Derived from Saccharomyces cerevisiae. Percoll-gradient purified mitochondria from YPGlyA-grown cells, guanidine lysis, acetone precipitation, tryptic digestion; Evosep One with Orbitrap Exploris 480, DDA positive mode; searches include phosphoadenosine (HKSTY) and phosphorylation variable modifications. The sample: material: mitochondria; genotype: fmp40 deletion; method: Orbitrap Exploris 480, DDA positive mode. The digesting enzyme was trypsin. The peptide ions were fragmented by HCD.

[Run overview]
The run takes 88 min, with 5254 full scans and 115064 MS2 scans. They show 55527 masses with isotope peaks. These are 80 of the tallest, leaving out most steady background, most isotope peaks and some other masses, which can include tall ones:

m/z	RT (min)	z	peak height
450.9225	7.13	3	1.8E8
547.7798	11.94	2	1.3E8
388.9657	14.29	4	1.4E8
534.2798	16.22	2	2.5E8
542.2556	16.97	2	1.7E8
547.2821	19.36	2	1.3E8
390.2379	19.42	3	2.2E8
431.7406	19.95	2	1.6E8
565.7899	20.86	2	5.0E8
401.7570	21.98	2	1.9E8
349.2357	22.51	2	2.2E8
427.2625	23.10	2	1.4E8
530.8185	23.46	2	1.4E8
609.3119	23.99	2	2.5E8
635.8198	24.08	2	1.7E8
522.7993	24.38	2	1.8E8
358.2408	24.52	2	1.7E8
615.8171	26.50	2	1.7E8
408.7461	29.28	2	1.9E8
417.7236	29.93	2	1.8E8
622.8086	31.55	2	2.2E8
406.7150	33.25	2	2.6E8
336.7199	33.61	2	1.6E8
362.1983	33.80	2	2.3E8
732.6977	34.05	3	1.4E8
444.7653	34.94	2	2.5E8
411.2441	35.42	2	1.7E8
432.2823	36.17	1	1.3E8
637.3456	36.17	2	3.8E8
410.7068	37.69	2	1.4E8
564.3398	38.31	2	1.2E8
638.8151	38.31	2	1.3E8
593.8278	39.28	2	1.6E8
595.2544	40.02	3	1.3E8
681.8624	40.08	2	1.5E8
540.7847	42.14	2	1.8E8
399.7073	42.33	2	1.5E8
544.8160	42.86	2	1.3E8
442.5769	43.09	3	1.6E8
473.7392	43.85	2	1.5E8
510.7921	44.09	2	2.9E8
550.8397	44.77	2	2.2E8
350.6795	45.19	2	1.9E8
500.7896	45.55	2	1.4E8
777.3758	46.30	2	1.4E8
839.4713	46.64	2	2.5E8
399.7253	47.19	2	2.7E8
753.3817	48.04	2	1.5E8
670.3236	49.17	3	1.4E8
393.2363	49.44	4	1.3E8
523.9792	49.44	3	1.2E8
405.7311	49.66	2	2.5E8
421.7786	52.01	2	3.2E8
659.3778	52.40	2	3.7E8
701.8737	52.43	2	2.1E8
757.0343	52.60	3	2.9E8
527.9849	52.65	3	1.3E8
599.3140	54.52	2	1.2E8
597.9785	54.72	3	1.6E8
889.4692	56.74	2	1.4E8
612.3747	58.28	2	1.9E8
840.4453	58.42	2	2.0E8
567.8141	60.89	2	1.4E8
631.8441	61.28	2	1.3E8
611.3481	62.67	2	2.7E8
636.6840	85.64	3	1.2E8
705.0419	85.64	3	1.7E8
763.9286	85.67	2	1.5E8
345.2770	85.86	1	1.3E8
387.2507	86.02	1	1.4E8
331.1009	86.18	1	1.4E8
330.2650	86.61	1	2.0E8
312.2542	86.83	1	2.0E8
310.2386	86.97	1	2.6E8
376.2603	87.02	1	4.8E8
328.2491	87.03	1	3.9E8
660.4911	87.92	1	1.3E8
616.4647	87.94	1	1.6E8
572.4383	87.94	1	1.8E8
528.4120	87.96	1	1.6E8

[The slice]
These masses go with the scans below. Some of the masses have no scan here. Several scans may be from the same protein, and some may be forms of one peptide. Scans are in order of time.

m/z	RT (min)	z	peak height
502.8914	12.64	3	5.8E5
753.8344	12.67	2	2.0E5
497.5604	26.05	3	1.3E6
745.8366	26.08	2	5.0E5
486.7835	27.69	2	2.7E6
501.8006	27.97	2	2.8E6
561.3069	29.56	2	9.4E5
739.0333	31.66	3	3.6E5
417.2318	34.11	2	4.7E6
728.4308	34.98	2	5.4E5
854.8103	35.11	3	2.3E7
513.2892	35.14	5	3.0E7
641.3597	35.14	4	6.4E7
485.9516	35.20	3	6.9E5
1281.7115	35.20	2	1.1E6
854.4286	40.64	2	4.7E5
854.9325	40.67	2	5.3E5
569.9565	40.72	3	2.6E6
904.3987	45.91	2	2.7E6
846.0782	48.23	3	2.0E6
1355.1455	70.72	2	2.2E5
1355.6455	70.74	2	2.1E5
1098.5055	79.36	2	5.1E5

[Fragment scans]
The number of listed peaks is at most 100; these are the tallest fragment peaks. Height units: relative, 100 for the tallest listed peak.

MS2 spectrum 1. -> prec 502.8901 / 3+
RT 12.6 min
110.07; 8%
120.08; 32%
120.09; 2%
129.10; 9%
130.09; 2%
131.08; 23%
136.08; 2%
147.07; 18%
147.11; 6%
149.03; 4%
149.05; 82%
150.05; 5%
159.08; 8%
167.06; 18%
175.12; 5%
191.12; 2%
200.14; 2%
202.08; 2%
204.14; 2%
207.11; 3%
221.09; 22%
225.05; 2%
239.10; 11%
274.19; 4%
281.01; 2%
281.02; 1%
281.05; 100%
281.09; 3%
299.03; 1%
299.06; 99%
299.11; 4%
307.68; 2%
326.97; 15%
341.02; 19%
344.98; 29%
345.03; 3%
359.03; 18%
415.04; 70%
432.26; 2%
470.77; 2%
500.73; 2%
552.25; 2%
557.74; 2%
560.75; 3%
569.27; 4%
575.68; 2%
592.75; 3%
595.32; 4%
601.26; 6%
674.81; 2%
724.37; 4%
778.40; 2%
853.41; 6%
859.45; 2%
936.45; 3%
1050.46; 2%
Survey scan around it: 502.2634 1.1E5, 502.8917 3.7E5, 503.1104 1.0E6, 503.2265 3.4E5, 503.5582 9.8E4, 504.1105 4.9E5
Candidate peptides:
1. SAFSNM(ox)EEYKER: fairly confident, 90%
Source protein: Aspartate--tRNA ligase, mitochondrial (MSD1, P15179)
Peak annotations:
imm(F): 120.08
a2: 131.08
imm(Y): 136.08
b2: 159.08
y1: 175.12
y3: 432.26
y7++: 500.73
y8++: 557.74
y9-CH4SO++: 569.27
y9-NH3++: 592.75
y4: 595.32
y9++: 601.26
y10++: 674.81
y5: 724.37
y6: 853.41
y7-CH4SO: 936.45

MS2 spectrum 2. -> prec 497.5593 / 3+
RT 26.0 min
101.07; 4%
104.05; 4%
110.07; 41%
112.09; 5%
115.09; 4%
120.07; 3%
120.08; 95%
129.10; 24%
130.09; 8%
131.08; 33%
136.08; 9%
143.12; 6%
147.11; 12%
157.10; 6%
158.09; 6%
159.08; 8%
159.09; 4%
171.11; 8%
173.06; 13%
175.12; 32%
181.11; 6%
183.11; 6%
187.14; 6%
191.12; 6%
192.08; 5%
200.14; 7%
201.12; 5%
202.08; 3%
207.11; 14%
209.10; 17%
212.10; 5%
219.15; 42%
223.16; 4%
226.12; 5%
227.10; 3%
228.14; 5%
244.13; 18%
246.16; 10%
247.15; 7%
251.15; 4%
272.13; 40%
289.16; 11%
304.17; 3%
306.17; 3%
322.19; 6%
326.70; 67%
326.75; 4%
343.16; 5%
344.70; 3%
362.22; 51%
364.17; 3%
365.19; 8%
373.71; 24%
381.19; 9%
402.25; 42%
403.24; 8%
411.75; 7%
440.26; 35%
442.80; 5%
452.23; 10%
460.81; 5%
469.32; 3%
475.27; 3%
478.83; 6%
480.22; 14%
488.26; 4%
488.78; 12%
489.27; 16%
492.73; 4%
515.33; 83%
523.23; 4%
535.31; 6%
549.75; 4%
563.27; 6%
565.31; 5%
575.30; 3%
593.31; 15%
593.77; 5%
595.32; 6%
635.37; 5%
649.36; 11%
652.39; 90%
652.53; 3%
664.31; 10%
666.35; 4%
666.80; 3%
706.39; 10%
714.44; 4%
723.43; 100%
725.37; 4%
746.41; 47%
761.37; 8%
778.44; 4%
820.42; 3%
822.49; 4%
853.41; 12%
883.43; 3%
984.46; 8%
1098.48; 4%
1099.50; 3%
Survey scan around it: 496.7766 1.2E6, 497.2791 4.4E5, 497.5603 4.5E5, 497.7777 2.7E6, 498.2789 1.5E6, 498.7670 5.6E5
Against scan 1, the neutral mass is about 15.99 Da lighter. Shared peaks include that scan's b2, y1, y4 and y6. Shifted by that mass, divided by the ion's charge: that scan's y7++ to 492.73, y8++ to 549.75, y10++ to 666.80.
Candidate peptides:
1. SAFSNMEEYKER: confident, 99%
Source protein: Aspartate--tRNA ligase, mitochondrial (MSD1, P15179)
Peak annotations:
imm(M): 104.05
imm(R-NH3): 112.09
imm(F): 120.08
a2: 131.08
imm(Y): 136.08
y1-NH3: 158.09
b2: 159.08
y1: 175.12
y4-H2O++: 289.16
y2: 304.17
y7++: 492.73
y8++: 549.75
y4: 595.32
y10++: 666.80
y6: 853.41
y7: 984.46
y8: 1098.48

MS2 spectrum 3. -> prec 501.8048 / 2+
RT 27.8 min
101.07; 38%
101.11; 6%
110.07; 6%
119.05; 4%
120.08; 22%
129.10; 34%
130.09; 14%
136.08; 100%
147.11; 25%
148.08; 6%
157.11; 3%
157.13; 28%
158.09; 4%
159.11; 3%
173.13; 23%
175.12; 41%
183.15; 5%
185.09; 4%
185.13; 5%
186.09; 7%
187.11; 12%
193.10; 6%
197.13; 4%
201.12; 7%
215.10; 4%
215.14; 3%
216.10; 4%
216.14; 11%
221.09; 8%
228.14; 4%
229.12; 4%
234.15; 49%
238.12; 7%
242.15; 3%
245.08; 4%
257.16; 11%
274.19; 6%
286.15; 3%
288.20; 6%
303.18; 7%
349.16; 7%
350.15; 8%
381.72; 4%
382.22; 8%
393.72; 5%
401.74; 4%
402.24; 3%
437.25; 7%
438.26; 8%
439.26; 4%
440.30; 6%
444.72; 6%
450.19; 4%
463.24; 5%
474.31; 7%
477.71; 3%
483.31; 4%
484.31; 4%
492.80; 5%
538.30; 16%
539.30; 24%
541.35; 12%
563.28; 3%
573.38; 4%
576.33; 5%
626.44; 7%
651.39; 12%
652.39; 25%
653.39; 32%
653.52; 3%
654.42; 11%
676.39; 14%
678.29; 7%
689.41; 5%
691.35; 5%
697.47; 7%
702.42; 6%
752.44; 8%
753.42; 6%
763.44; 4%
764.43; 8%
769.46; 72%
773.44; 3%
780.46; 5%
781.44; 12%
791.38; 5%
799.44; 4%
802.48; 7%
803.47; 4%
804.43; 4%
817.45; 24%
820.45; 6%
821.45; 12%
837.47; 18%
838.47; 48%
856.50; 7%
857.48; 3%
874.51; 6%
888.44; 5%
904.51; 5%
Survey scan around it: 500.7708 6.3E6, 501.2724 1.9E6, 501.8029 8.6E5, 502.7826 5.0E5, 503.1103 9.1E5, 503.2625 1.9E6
Candidate peptides:
1. RGLLTLDSK: confident, 99%
Source protein: Aspartate--tRNA ligase, mitochondrial (MSD1, P15179)
Peak annotations:
imm(K): 101.11
y1-H2O: 129.10
y1-NH3: 130.09
y1: 147.11
y2-H2O: 216.14
y2: 234.15
b4: 440.30
precursor-H2O++: 492.80
b5: 541.35
y6: 676.39
b7: 769.46
b8: 856.50

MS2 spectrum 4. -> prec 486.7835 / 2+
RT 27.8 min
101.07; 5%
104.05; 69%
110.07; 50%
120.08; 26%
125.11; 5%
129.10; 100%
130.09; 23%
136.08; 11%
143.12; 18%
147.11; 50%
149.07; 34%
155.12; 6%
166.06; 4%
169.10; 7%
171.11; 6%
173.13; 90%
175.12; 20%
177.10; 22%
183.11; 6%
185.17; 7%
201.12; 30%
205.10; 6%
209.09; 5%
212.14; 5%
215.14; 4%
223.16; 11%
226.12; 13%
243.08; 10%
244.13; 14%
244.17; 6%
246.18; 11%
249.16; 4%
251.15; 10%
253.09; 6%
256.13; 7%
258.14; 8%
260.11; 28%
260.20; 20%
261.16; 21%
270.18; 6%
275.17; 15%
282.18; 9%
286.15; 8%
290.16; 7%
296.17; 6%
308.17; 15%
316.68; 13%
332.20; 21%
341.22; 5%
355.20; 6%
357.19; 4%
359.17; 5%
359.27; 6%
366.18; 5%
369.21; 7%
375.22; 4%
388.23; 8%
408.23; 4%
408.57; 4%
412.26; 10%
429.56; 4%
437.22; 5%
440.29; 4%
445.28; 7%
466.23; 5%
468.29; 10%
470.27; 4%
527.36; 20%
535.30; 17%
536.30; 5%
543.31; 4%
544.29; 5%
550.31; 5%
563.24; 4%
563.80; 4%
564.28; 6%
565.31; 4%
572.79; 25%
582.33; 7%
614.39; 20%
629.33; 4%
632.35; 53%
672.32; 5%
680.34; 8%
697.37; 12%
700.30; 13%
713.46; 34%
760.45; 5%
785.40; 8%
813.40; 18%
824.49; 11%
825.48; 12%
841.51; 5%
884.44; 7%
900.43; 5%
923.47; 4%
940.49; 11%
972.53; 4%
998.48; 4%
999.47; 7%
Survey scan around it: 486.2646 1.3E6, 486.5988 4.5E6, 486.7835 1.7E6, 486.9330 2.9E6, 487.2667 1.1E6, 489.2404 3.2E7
Candidate peptides:
1. MQVSPAIVK: confident, 99%
Source protein: Protein SCM4 (SCM4, P32564)
Peak annotations:
imm(Q): 101.07
imm(M): 104.05
y1-H2O: 129.10
y1-NH3: 130.09
y1: 147.11
b2-NH3: 243.08
y2: 246.18
int SPA: 256.13
b2: 260.11
int PAI: 282.18
int VSPA: 355.20
b3: 359.17
y3: 359.27
int SPAI: 369.21
y8-H2O++: 412.26
y5: 527.36
y6: 614.39
y7: 713.46
y8-NH3: 824.49
y8: 841.51
Probable co-eluting peptide: GLHLEM(ox)KPFNVR (3+), giving b2 171.11, y1 175.12, b3 308.17, y3 388.23, y4 535.30, y5 632.35, y6 760.45

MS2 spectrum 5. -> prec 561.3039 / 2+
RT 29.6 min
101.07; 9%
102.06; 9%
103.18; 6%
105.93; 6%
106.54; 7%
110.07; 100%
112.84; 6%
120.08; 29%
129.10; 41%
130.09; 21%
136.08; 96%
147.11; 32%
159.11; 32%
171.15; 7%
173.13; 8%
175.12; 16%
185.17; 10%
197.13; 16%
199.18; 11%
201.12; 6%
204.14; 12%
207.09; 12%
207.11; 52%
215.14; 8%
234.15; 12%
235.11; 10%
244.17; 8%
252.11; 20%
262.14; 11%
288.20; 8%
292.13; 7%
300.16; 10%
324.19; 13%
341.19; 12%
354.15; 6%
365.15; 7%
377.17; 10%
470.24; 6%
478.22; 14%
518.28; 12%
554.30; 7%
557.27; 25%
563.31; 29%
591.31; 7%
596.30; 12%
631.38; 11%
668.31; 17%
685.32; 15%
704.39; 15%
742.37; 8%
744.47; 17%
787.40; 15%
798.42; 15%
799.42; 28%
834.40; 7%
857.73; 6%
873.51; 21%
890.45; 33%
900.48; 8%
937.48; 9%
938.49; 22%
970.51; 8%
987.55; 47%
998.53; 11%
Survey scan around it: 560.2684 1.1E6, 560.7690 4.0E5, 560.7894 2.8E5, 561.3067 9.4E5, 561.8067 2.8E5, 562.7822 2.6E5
Candidate peptides:
1. (pyro)-QLVLQSEHGK: confident, 99%
Source protein: Aspartate--tRNA ligase, mitochondrial (MSD1, P15179)
Peak annotations:
imm(Q): 101.07
imm(E): 102.06
imm(H): 110.07
y1-H2O: 129.10
y1-NH3: 130.09
y1: 147.11
a2: 197.13
y2: 204.14
b2-H2O: 207.11
b3: 324.19
y3: 341.19
y4: 470.24
y5: 557.27
y6: 685.32
y7: 798.42

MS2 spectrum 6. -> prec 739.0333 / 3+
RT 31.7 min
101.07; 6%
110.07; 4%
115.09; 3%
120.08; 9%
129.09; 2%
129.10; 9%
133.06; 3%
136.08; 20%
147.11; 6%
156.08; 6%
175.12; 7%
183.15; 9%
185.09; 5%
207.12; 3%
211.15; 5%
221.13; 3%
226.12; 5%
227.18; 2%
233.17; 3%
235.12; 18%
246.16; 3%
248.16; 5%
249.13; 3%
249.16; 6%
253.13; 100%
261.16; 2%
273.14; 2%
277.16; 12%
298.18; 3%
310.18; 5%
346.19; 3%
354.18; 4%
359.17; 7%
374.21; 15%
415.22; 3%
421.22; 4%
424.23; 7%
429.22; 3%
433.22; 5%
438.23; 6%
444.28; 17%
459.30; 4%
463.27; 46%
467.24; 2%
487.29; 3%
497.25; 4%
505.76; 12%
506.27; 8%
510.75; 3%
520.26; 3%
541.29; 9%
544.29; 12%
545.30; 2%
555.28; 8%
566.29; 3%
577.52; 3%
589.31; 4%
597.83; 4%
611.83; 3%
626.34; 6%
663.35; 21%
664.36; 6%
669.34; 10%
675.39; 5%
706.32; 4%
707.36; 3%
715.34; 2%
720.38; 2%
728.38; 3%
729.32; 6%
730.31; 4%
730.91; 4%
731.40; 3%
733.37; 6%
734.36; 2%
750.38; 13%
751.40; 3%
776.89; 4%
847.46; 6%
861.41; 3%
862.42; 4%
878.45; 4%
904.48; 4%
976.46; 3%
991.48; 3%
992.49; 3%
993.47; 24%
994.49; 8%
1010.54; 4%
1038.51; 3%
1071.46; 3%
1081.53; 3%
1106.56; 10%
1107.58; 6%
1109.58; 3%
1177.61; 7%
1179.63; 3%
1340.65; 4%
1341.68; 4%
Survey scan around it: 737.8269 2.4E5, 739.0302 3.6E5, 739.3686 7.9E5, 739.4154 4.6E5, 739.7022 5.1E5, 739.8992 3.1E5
Candidate peptides:
1. RSDGKPSFYALDQSPQQYK: confident, 99%
Source protein: Aspartate--tRNA ligase, mitochondrial (MSD1, P15179)
Peak annotations:
imm(Q): 101.07
imm(F): 120.08
y1-H2O: 129.10
imm(Y): 136.08
y1: 147.11
y2: 310.18
int PQQ: 354.18
b3: 359.17
y3-NH3: 421.22
b8-H2O++: 429.22
y3: 438.23
y8++: 497.25
b9-H2O++: 510.75
b5: 544.29
b10++: 555.28
y4: 566.29
y10++: 589.31
y5: 663.35
b12++: 669.34
b7: 728.38
b13++: 733.37
y6: 750.38
b14++: 776.89
y7-NH3: 861.41
y7: 878.45
y8-NH3: 976.46
y8: 993.47
b9: 1038.51
y9: 1106.56
y10: 1177.61
y11: 1340.65

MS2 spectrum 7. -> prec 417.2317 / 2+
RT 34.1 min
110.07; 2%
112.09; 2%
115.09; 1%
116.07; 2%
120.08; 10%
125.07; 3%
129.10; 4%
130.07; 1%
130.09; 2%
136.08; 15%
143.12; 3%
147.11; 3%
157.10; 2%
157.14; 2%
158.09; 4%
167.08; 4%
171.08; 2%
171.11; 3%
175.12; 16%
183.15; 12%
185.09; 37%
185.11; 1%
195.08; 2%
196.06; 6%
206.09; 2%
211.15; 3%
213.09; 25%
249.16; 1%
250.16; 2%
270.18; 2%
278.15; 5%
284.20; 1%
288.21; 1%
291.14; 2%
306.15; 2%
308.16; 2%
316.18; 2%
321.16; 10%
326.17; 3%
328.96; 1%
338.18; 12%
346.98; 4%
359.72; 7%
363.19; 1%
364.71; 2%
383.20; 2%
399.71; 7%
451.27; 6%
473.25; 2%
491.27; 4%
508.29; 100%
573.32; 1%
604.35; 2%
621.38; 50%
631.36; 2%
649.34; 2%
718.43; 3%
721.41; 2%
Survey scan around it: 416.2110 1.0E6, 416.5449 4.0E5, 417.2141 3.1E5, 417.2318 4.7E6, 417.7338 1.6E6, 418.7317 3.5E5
Candidate peptides:
1. DPIGLYR: confident, 99%
Source protein: PUP1 protein homolog (YIL077C, P40508)
Peak annotations:
imm(R-NH3): 112.09
imm(Y): 136.08
int IG-CO: 143.12
y1-NH3: 158.09
int IG: 171.11
y1: 175.12
int PI-CO: 183.15
a2: 185.09
b2-H2O: 195.08
int PI: 211.15
b2: 213.09
int IGL: 284.20
b3-H2O: 308.16
y2-NH3: 321.16
b3: 326.17
y2: 338.18
y6++: 359.72
b4: 383.20
y3: 451.27
y4-NH3: 491.27
y4: 508.29
y5-NH3: 604.35
y5: 621.38
y6: 718.43

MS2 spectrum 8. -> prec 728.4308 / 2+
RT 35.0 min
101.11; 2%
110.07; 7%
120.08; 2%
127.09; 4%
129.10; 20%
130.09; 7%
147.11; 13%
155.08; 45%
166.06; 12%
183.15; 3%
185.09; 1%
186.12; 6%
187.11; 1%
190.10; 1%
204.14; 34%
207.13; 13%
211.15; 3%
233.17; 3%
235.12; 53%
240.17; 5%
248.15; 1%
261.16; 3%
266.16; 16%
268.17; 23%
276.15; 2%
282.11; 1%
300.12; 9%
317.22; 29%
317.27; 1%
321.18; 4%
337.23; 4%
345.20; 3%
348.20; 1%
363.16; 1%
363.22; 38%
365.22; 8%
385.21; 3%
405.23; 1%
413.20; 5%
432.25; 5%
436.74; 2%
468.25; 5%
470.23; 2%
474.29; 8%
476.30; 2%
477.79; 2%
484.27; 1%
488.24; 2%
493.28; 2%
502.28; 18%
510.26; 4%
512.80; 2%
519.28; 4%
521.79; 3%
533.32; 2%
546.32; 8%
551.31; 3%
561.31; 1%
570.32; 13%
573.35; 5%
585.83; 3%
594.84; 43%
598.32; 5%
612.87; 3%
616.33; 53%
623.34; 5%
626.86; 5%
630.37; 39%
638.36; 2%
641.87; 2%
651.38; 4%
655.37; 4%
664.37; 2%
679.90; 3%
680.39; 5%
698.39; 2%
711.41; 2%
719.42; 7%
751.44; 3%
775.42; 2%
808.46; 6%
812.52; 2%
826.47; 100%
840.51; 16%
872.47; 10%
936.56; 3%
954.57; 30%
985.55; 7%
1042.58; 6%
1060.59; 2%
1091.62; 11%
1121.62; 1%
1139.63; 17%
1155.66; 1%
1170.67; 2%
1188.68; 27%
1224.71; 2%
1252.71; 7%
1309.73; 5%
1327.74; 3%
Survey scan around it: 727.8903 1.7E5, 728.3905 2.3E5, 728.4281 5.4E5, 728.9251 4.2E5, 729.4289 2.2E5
Candidate peptides:
1. PGLPHKPLPSDLGK: fairly confident, 90%
Source protein: Succinate dehydrogenase [ubiquinone] flavoprotein subunit, mitochondrial (SDH1, Q00711)
Peak annotations:
imm(K): 101.11
imm(H): 110.07
a2: 127.09
y1-H2O: 129.10
y1-NH3: 130.09
y1: 147.11
b2: 155.08
int LP-CO: 183.15
int PS: 185.09
y2-H2O: 186.12
y2-NH3: 187.11
y2: 204.14
int PH-CO: 207.13
int LP: 211.15
int PH: 235.12
a3: 240.17
int HK: 266.16
b3: 268.17
int PSD-H2O: 282.11
int PSD: 300.12
y3: 317.22
a4: 337.23
int LPH: 348.20
int PHK: 363.22
b4: 365.22
y8-NH3++: 405.23
int LPSD: 413.20
y4: 432.25
int PSDLG: 470.23
a5: 474.29
int LPHK: 476.30
y9++: 477.79
b5-H2O: 484.27
b5: 502.28
int PLPSD: 510.26
y5: 519.28
y10++: 546.32
b11-H2O++: 561.31
b11++: 570.32
int PHKPL: 573.35
y11-H2O++: 585.83
y11++: 594.84
y6-H2O: 598.32
y6: 616.33
int PLPSDL: 623.34
b12++: 626.86
b6: 630.37
y12++: 651.38
b13++: 655.37
y13++: 679.90
y7-H2O: 711.41
precursor-H2O++: 719.42
y8-H2O: 808.46
a8: 812.52
y8: 826.47
b8: 840.51
y9-H2O: 936.56
y9: 954.57
y10: 1091.62
b11-H2O: 1121.62
b11: 1139.63
y11-H2O: 1170.67
y11: 1188.68
a12: 1224.71
b12: 1252.71
b13: 1309.73

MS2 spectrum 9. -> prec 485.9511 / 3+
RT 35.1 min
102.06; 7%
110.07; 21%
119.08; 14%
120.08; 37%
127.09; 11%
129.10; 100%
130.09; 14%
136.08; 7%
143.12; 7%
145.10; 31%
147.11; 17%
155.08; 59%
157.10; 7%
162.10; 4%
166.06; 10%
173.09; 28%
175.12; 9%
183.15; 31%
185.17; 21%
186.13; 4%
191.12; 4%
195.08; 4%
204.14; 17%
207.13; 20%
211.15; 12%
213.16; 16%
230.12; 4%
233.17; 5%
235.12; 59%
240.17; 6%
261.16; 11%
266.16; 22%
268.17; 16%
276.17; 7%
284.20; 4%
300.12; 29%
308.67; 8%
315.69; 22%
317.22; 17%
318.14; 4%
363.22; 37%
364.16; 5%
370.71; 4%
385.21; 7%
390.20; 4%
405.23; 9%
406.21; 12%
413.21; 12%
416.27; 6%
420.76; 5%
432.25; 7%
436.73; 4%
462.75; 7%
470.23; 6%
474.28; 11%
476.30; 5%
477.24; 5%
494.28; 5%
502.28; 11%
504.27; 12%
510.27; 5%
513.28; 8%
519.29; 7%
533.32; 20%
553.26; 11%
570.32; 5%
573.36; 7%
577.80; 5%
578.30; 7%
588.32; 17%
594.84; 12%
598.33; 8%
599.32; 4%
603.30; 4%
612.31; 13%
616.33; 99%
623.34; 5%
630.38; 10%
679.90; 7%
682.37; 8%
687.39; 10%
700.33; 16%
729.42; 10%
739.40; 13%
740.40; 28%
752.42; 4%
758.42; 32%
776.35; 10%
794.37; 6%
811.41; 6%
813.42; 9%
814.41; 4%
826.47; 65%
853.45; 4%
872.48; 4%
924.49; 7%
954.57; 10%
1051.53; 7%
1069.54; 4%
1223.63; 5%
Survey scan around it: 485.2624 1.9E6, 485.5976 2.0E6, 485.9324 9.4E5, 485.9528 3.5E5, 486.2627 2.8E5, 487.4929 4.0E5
Same neutral mass as scan 8, at another charge and at about the same time. The peaks in common include that scan's y2, y3, y4, y6, y8, y9, y11++ and y13++.
Candidate peptides:
1. PGLPHKPLPSDLGK: confident, 99%
Source protein: Succinate dehydrogenase [ubiquinone] flavoprotein subunit, mitochondrial (SDH1, Q00711)
Peak annotations:
imm(H): 110.07
a2: 127.09
y1-H2O: 129.10
y1-NH3: 130.09
y1: 147.11
b2: 155.08
y2-H2O: 186.13
y2: 204.14
a3: 240.17
b3: 268.17
int PSD: 300.12
y6++: 308.67
b6++: 315.69
y3: 317.22
int PHK: 363.22
y8-NH3++: 405.23
int LPSD: 413.21
b8++: 420.76
y4: 432.25
int PSDLG: 470.23
a5: 474.28
int LPHK: 476.30
b5: 502.28
b11++: 570.32
int PHKPL: 573.36
y11++: 594.84
y6-H2O: 598.33
y6: 616.33
int PLPSDL: 623.34
b6: 630.38
y13++: 679.90
y7: 729.42
y8: 826.47
y9: 954.57

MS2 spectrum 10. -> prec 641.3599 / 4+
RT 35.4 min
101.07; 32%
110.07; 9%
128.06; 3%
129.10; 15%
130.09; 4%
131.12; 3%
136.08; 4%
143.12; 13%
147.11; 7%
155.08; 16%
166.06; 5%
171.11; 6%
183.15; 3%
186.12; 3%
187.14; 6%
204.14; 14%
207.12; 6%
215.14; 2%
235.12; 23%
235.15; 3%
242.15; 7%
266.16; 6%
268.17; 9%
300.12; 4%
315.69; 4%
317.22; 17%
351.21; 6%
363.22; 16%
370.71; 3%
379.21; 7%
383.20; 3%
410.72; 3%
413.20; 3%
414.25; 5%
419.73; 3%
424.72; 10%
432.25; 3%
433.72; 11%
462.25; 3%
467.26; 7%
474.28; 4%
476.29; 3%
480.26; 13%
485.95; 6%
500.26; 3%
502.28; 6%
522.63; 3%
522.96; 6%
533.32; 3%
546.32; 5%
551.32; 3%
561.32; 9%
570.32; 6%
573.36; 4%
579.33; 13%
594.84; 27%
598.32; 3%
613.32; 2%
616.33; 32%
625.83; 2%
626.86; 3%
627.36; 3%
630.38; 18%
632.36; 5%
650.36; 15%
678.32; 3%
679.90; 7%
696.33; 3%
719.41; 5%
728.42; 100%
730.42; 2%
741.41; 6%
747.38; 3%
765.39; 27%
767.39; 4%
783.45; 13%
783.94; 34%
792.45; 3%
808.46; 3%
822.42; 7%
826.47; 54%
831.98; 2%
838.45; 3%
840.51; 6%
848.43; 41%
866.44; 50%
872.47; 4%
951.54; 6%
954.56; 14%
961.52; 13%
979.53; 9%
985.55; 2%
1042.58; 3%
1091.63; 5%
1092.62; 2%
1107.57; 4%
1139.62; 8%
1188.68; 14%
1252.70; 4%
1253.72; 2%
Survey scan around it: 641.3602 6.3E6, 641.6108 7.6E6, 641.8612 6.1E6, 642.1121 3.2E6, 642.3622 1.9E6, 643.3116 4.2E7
Relative to scan 8, the neutral mass is about 1106.56 Da heavier. Recurring here: that scan's y6, y8, y9, y10, y10++, y11, y11++ and y13++.
Candidate peptides:
1. AVAHTVADTLQPGLPHKPLPSDLGK: confident, 99%
Source protein: Succinate dehydrogenase [ubiquinone] flavoprotein subunit, mitochondrial (SDH1, Q00711)
Peak annotations:
imm(Q): 101.07
imm(H): 110.07
y1-H2O: 129.10
y1-NH3: 130.09
a2: 143.12
y1: 147.11
int PG: 155.08
b2: 171.11
y2-H2O: 186.12
int TL-CO: 187.14
y2: 204.14
int PH-CO: 207.12
int TL: 215.14
int PH: 235.12
b3: 242.15
int HK: 266.16
int PGL: 268.17
int PSD: 300.12
y3: 317.22
int PHK: 363.22
b4: 379.21
b8++: 383.20
int LPSD: 413.20
b9-H2O++: 424.72
y4: 432.25
b9++: 433.72
b5-H2O: 462.25
b5: 480.26
y14+++: 485.95
int PGLPH: 502.28
y10++: 546.32
b6-H2O: 561.32
int PHKPL: 573.36
b6: 579.33
y11++: 594.84
y6-H2O: 598.32
y6: 616.33
int PGLPHK: 630.38
b7-H2O: 632.36
b7: 650.36
y13++: 679.90
y14-H2O++: 719.41
y14++: 728.42
b8-H2O: 747.38
b8: 765.39
y15-H2O++: 783.45
y15-NH3++: 783.94
y15++: 792.45
y8-H2O: 808.46
y8: 826.47
a9: 838.45
b9-H2O: 848.43
b9: 866.44
y9: 954.56
b10-H2O: 961.52
b10: 979.53
y10: 1091.63
b11: 1107.57
y11: 1188.68

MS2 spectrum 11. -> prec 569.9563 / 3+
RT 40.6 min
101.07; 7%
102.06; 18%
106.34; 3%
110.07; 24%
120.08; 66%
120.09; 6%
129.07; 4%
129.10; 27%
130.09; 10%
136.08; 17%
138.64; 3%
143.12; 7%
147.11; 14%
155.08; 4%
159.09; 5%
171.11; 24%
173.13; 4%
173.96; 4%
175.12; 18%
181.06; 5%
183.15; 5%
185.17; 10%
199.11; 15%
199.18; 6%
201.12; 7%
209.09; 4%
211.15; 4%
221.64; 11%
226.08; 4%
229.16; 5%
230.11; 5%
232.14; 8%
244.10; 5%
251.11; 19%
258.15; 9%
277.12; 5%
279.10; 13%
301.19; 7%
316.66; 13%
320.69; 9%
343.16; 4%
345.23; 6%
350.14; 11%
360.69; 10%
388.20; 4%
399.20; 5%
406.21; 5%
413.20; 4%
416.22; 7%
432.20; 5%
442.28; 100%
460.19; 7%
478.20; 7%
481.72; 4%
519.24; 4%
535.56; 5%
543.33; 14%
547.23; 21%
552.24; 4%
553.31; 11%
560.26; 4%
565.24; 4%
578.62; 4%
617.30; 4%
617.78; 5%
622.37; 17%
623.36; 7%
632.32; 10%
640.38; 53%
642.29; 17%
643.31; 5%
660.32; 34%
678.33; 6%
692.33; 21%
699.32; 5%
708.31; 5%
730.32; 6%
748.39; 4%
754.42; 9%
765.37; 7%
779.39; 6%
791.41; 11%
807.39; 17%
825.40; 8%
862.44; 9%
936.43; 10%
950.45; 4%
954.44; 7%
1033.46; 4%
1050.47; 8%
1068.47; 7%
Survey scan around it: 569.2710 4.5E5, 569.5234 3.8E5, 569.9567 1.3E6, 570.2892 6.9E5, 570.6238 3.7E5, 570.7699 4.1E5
Candidate peptides:
1. EPNHSIFENPTPLGR: confident, 99%
Source protein: Aspartate--tRNA ligase, mitochondrial (MSD1, P15179)
Peak annotations:
a1: 102.06
imm(H): 110.07
imm(F): 120.08
int LG-CO: 143.12
int LG: 171.11
int SI-CO: 173.13
y1: 175.12
int PL-CO: 183.15
a2: 199.11
int SI: 201.12
b2-H2O: 209.09
int PL: 211.15
y4++: 221.64
int EN-H2O: 226.08
y2: 232.14
int EN: 244.10
int FE: 277.12
y6++: 320.69
y3: 345.23
b7++: 413.20
y4: 442.28
b4-H2O: 460.19
y5: 543.33
b5-H2O: 547.23
b5: 565.24
y6-H2O: 622.37
y6-NH3: 623.36
y6: 640.38
b6-H2O: 660.32
b6: 678.33
y7: 754.42
b7-H2O: 807.39
b7: 825.40
b8-H2O: 936.43
b8: 954.44
b9-H2O: 1050.47
b9: 1068.47

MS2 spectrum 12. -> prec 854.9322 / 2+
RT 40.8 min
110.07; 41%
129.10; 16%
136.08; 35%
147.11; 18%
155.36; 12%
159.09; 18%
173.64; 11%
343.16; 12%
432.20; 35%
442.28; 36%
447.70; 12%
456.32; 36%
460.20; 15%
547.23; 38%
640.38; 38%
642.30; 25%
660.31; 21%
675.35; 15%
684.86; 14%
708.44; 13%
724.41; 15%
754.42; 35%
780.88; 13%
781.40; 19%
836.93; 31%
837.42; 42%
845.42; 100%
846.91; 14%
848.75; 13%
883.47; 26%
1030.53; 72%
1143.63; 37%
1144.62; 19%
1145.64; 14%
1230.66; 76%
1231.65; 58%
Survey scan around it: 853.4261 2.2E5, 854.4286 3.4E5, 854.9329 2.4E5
Candidate peptides:
1. EPNHSIFENPTPLGR via the M+1 peak: confident, 99%
Source protein: Aspartate--tRNA ligase, mitochondrial (MSD1, P15179)
Peak annotations:
imm(H): 110.07
y4: 442.28
b4-H2O: 460.20
b5-H2O: 547.23
y6: 640.38
b6-H2O: 660.31
y12-H2O++: 675.35
y7: 754.42
y14-NH3++: 781.40
precursor-H2O++: 845.42
y8: 883.47
y9: 1030.53
y10: 1143.63
y11: 1230.66

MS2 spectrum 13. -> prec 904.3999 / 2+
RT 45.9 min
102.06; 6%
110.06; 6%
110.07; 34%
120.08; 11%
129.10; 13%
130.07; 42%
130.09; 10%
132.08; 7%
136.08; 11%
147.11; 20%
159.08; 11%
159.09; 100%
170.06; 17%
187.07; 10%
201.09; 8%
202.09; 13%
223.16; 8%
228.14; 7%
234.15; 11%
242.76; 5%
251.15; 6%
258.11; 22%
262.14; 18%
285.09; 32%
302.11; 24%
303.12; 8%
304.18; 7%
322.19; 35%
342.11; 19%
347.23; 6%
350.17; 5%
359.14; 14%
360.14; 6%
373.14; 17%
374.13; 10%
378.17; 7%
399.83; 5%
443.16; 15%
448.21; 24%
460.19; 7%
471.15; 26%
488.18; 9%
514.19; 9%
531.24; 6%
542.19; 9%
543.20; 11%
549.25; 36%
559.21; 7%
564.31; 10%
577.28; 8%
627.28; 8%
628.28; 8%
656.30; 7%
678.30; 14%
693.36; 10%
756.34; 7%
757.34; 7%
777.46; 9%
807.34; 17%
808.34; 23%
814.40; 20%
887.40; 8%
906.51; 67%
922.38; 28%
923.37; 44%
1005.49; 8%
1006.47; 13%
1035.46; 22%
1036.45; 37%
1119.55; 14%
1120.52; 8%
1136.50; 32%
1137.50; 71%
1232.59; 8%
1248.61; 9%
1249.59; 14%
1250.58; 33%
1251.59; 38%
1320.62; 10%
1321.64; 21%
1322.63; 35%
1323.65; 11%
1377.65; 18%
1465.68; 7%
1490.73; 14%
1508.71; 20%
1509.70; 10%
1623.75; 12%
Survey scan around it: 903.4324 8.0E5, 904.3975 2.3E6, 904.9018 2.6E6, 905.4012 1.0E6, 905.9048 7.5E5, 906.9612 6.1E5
Candidate peptides:
1. WN(deam)GEALTIDEETGEDK: confident, 99%
Source protein: Succinate dehydrogenase [ubiquinone] flavoprotein subunit, mitochondrial (SDH1, Q00711)
Peak annotations:
imm(E): 102.06
y1-H2O: 129.10
y1-NH3: 130.09
y1: 147.11
imm(W): 159.09
int GEA: 258.11
y2: 262.14
b2-NH3: 285.09
b2: 302.11
b3-NH3: 342.11
b3: 359.14
int N(deam)GEA: 373.14
y4: 448.21
a4: 460.19
b4-NH3: 471.15
b4: 488.18
y5-H2O: 531.24
b5-NH3: 542.19
y5: 549.25
b5: 559.21
y6: 678.30
y7: 807.34
y8: 922.38
y9: 1035.46
y10: 1136.50
y11: 1249.59
y12: 1320.62

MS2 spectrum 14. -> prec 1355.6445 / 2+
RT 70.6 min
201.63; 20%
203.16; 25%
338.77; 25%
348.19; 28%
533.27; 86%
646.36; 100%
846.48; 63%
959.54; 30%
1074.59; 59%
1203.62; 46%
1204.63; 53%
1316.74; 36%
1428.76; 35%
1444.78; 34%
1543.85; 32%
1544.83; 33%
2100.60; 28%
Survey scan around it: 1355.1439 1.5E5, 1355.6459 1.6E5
Candidate peptides:
1. LSNEDADEYEVQLEDITVLNASNK via the M+1 peak: leaning, 70%
2. LSN(deam)EDADEYEVQLEDITVLNASNK: doubtful, 15%
Deamidation and a 13C precursor both add about 1 Da.
Source protein: Aspartate--tRNA ligase, mitochondrial (MSD1, P15179)
Peak annotations (best match):
y3: 348.19
y5: 533.27
y6: 646.36
y8: 846.48
y9: 959.54
y10: 1074.59
y11: 1203.62
y12: 1316.74
y13: 1444.78
y14: 1543.85

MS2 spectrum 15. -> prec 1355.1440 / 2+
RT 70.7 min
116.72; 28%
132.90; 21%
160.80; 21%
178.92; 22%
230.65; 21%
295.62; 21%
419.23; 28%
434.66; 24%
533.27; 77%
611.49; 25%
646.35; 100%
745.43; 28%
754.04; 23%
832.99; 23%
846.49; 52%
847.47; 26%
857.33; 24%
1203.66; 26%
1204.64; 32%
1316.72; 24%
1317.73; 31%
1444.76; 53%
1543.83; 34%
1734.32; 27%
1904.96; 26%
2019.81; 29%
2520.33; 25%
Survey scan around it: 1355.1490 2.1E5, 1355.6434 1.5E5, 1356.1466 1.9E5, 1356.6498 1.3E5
Candidate peptides:
1. LSNEDADEYEVQLEDITVLNASNK: fairly confident, 90%
Source protein: Aspartate--tRNA ligase, mitochondrial (MSD1, P15179)
Peak annotations:
y4: 419.23
y5: 533.27
y6: 646.35
y7: 745.43
y8: 846.49
b8-NH3: 857.33
y12: 1316.72
y12 isotope: 1317.73
y13: 1444.76
y14: 1543.83

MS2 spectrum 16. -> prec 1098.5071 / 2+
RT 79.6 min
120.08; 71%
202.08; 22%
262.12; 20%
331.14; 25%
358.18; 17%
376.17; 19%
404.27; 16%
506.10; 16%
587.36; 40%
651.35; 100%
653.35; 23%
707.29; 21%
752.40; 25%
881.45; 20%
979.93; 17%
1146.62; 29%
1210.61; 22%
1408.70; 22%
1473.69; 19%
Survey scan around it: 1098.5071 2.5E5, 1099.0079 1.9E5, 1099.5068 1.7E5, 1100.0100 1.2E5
Candidate peptides:
1. NSFNNFDFTEVETPM(ox)LFK: fairly confident, 90%
Source protein: Aspartate--tRNA ligase, mitochondrial (MSD1, P15179)
Peak annotations:
imm(F): 120.08
b2: 202.08
int FN: 262.12
b3-H2O: 331.14
int PM(ox)L: 358.18
y5-CH4SO: 587.36
y5: 651.35
b6-NH3: 707.29
y6: 752.40
y7: 881.45
y10: 1210.61
y12-CH4SO: 1408.70

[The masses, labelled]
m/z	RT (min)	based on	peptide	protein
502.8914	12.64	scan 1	SAFSNM(ox)EEYKER	MSD1
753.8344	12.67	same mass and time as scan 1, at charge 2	SAFSNM(ox)EEYKER	MSD1
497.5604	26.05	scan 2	SAFSNMEEYKER	MSD1
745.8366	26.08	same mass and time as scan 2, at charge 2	SAFSNMEEYKER	MSD1
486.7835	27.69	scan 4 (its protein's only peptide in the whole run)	MQVSPAIVK	SCM4 (rests on one peptide)
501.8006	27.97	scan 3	RGLLTLDSK	MSD1
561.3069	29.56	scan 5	(pyro)-QLVLQSEHGK	MSD1
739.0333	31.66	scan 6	RSDGKPSFYALDQSPQQYK	MSD1
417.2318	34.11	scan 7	DPIGLYR	YIL077C
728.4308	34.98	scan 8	PGLPHKPLPSDLGK	SDH1
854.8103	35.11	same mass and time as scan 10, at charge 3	AVAHTVADTLQPGLPHKPLPSDLGK	SDH1
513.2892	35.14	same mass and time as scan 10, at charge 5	AVAHTVADTLQPGLPHKPLPSDLGK	SDH1
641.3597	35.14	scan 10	AVAHTVADTLQPGLPHKPLPSDLGK	SDH1
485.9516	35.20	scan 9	PGLPHKPLPSDLGK	SDH1
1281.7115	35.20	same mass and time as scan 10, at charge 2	AVAHTVADTLQPGLPHKPLPSDLGK	SDH1
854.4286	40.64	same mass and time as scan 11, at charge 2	EPNHSIFENPTPLGR	MSD1
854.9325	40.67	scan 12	EPNHSIFENPTPLGR via the M+1 peak	MSD1
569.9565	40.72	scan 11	EPNHSIFENPTPLGR	MSD1
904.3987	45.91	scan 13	WN(deam)GEALTIDEETGEDK	SDH1
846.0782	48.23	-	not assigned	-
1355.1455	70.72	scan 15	LSNEDADEYEVQLEDITVLNASNK	MSD1
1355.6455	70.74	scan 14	LSNEDADEYEVQLEDITVLNASNK via the M+1 peak (uncertain)	MSD1
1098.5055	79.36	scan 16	NSFNNFDFTEVETPM(ox)LFK	MSD1

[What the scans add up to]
- Scans 1, 2, 3, 5, 6, 11, 12, 14, 15 and 16: 7 peptides of Aspartate--tRNA ligase, mitochondrial (MSD1, P15179). These scans cover residues 110-133, 177-194, 211-229, 294-302, 369-380, 444-458 and 461-470 of its 658 residues.
- Scans 8, 9, 10 and 13: 3 peptides of Succinate dehydrogenase [ubiquinone] flavoprotein subunit, mitochondrial (SDH1, Q00711). These scans cover residues 408-423 and 459-483 of its 640 residues.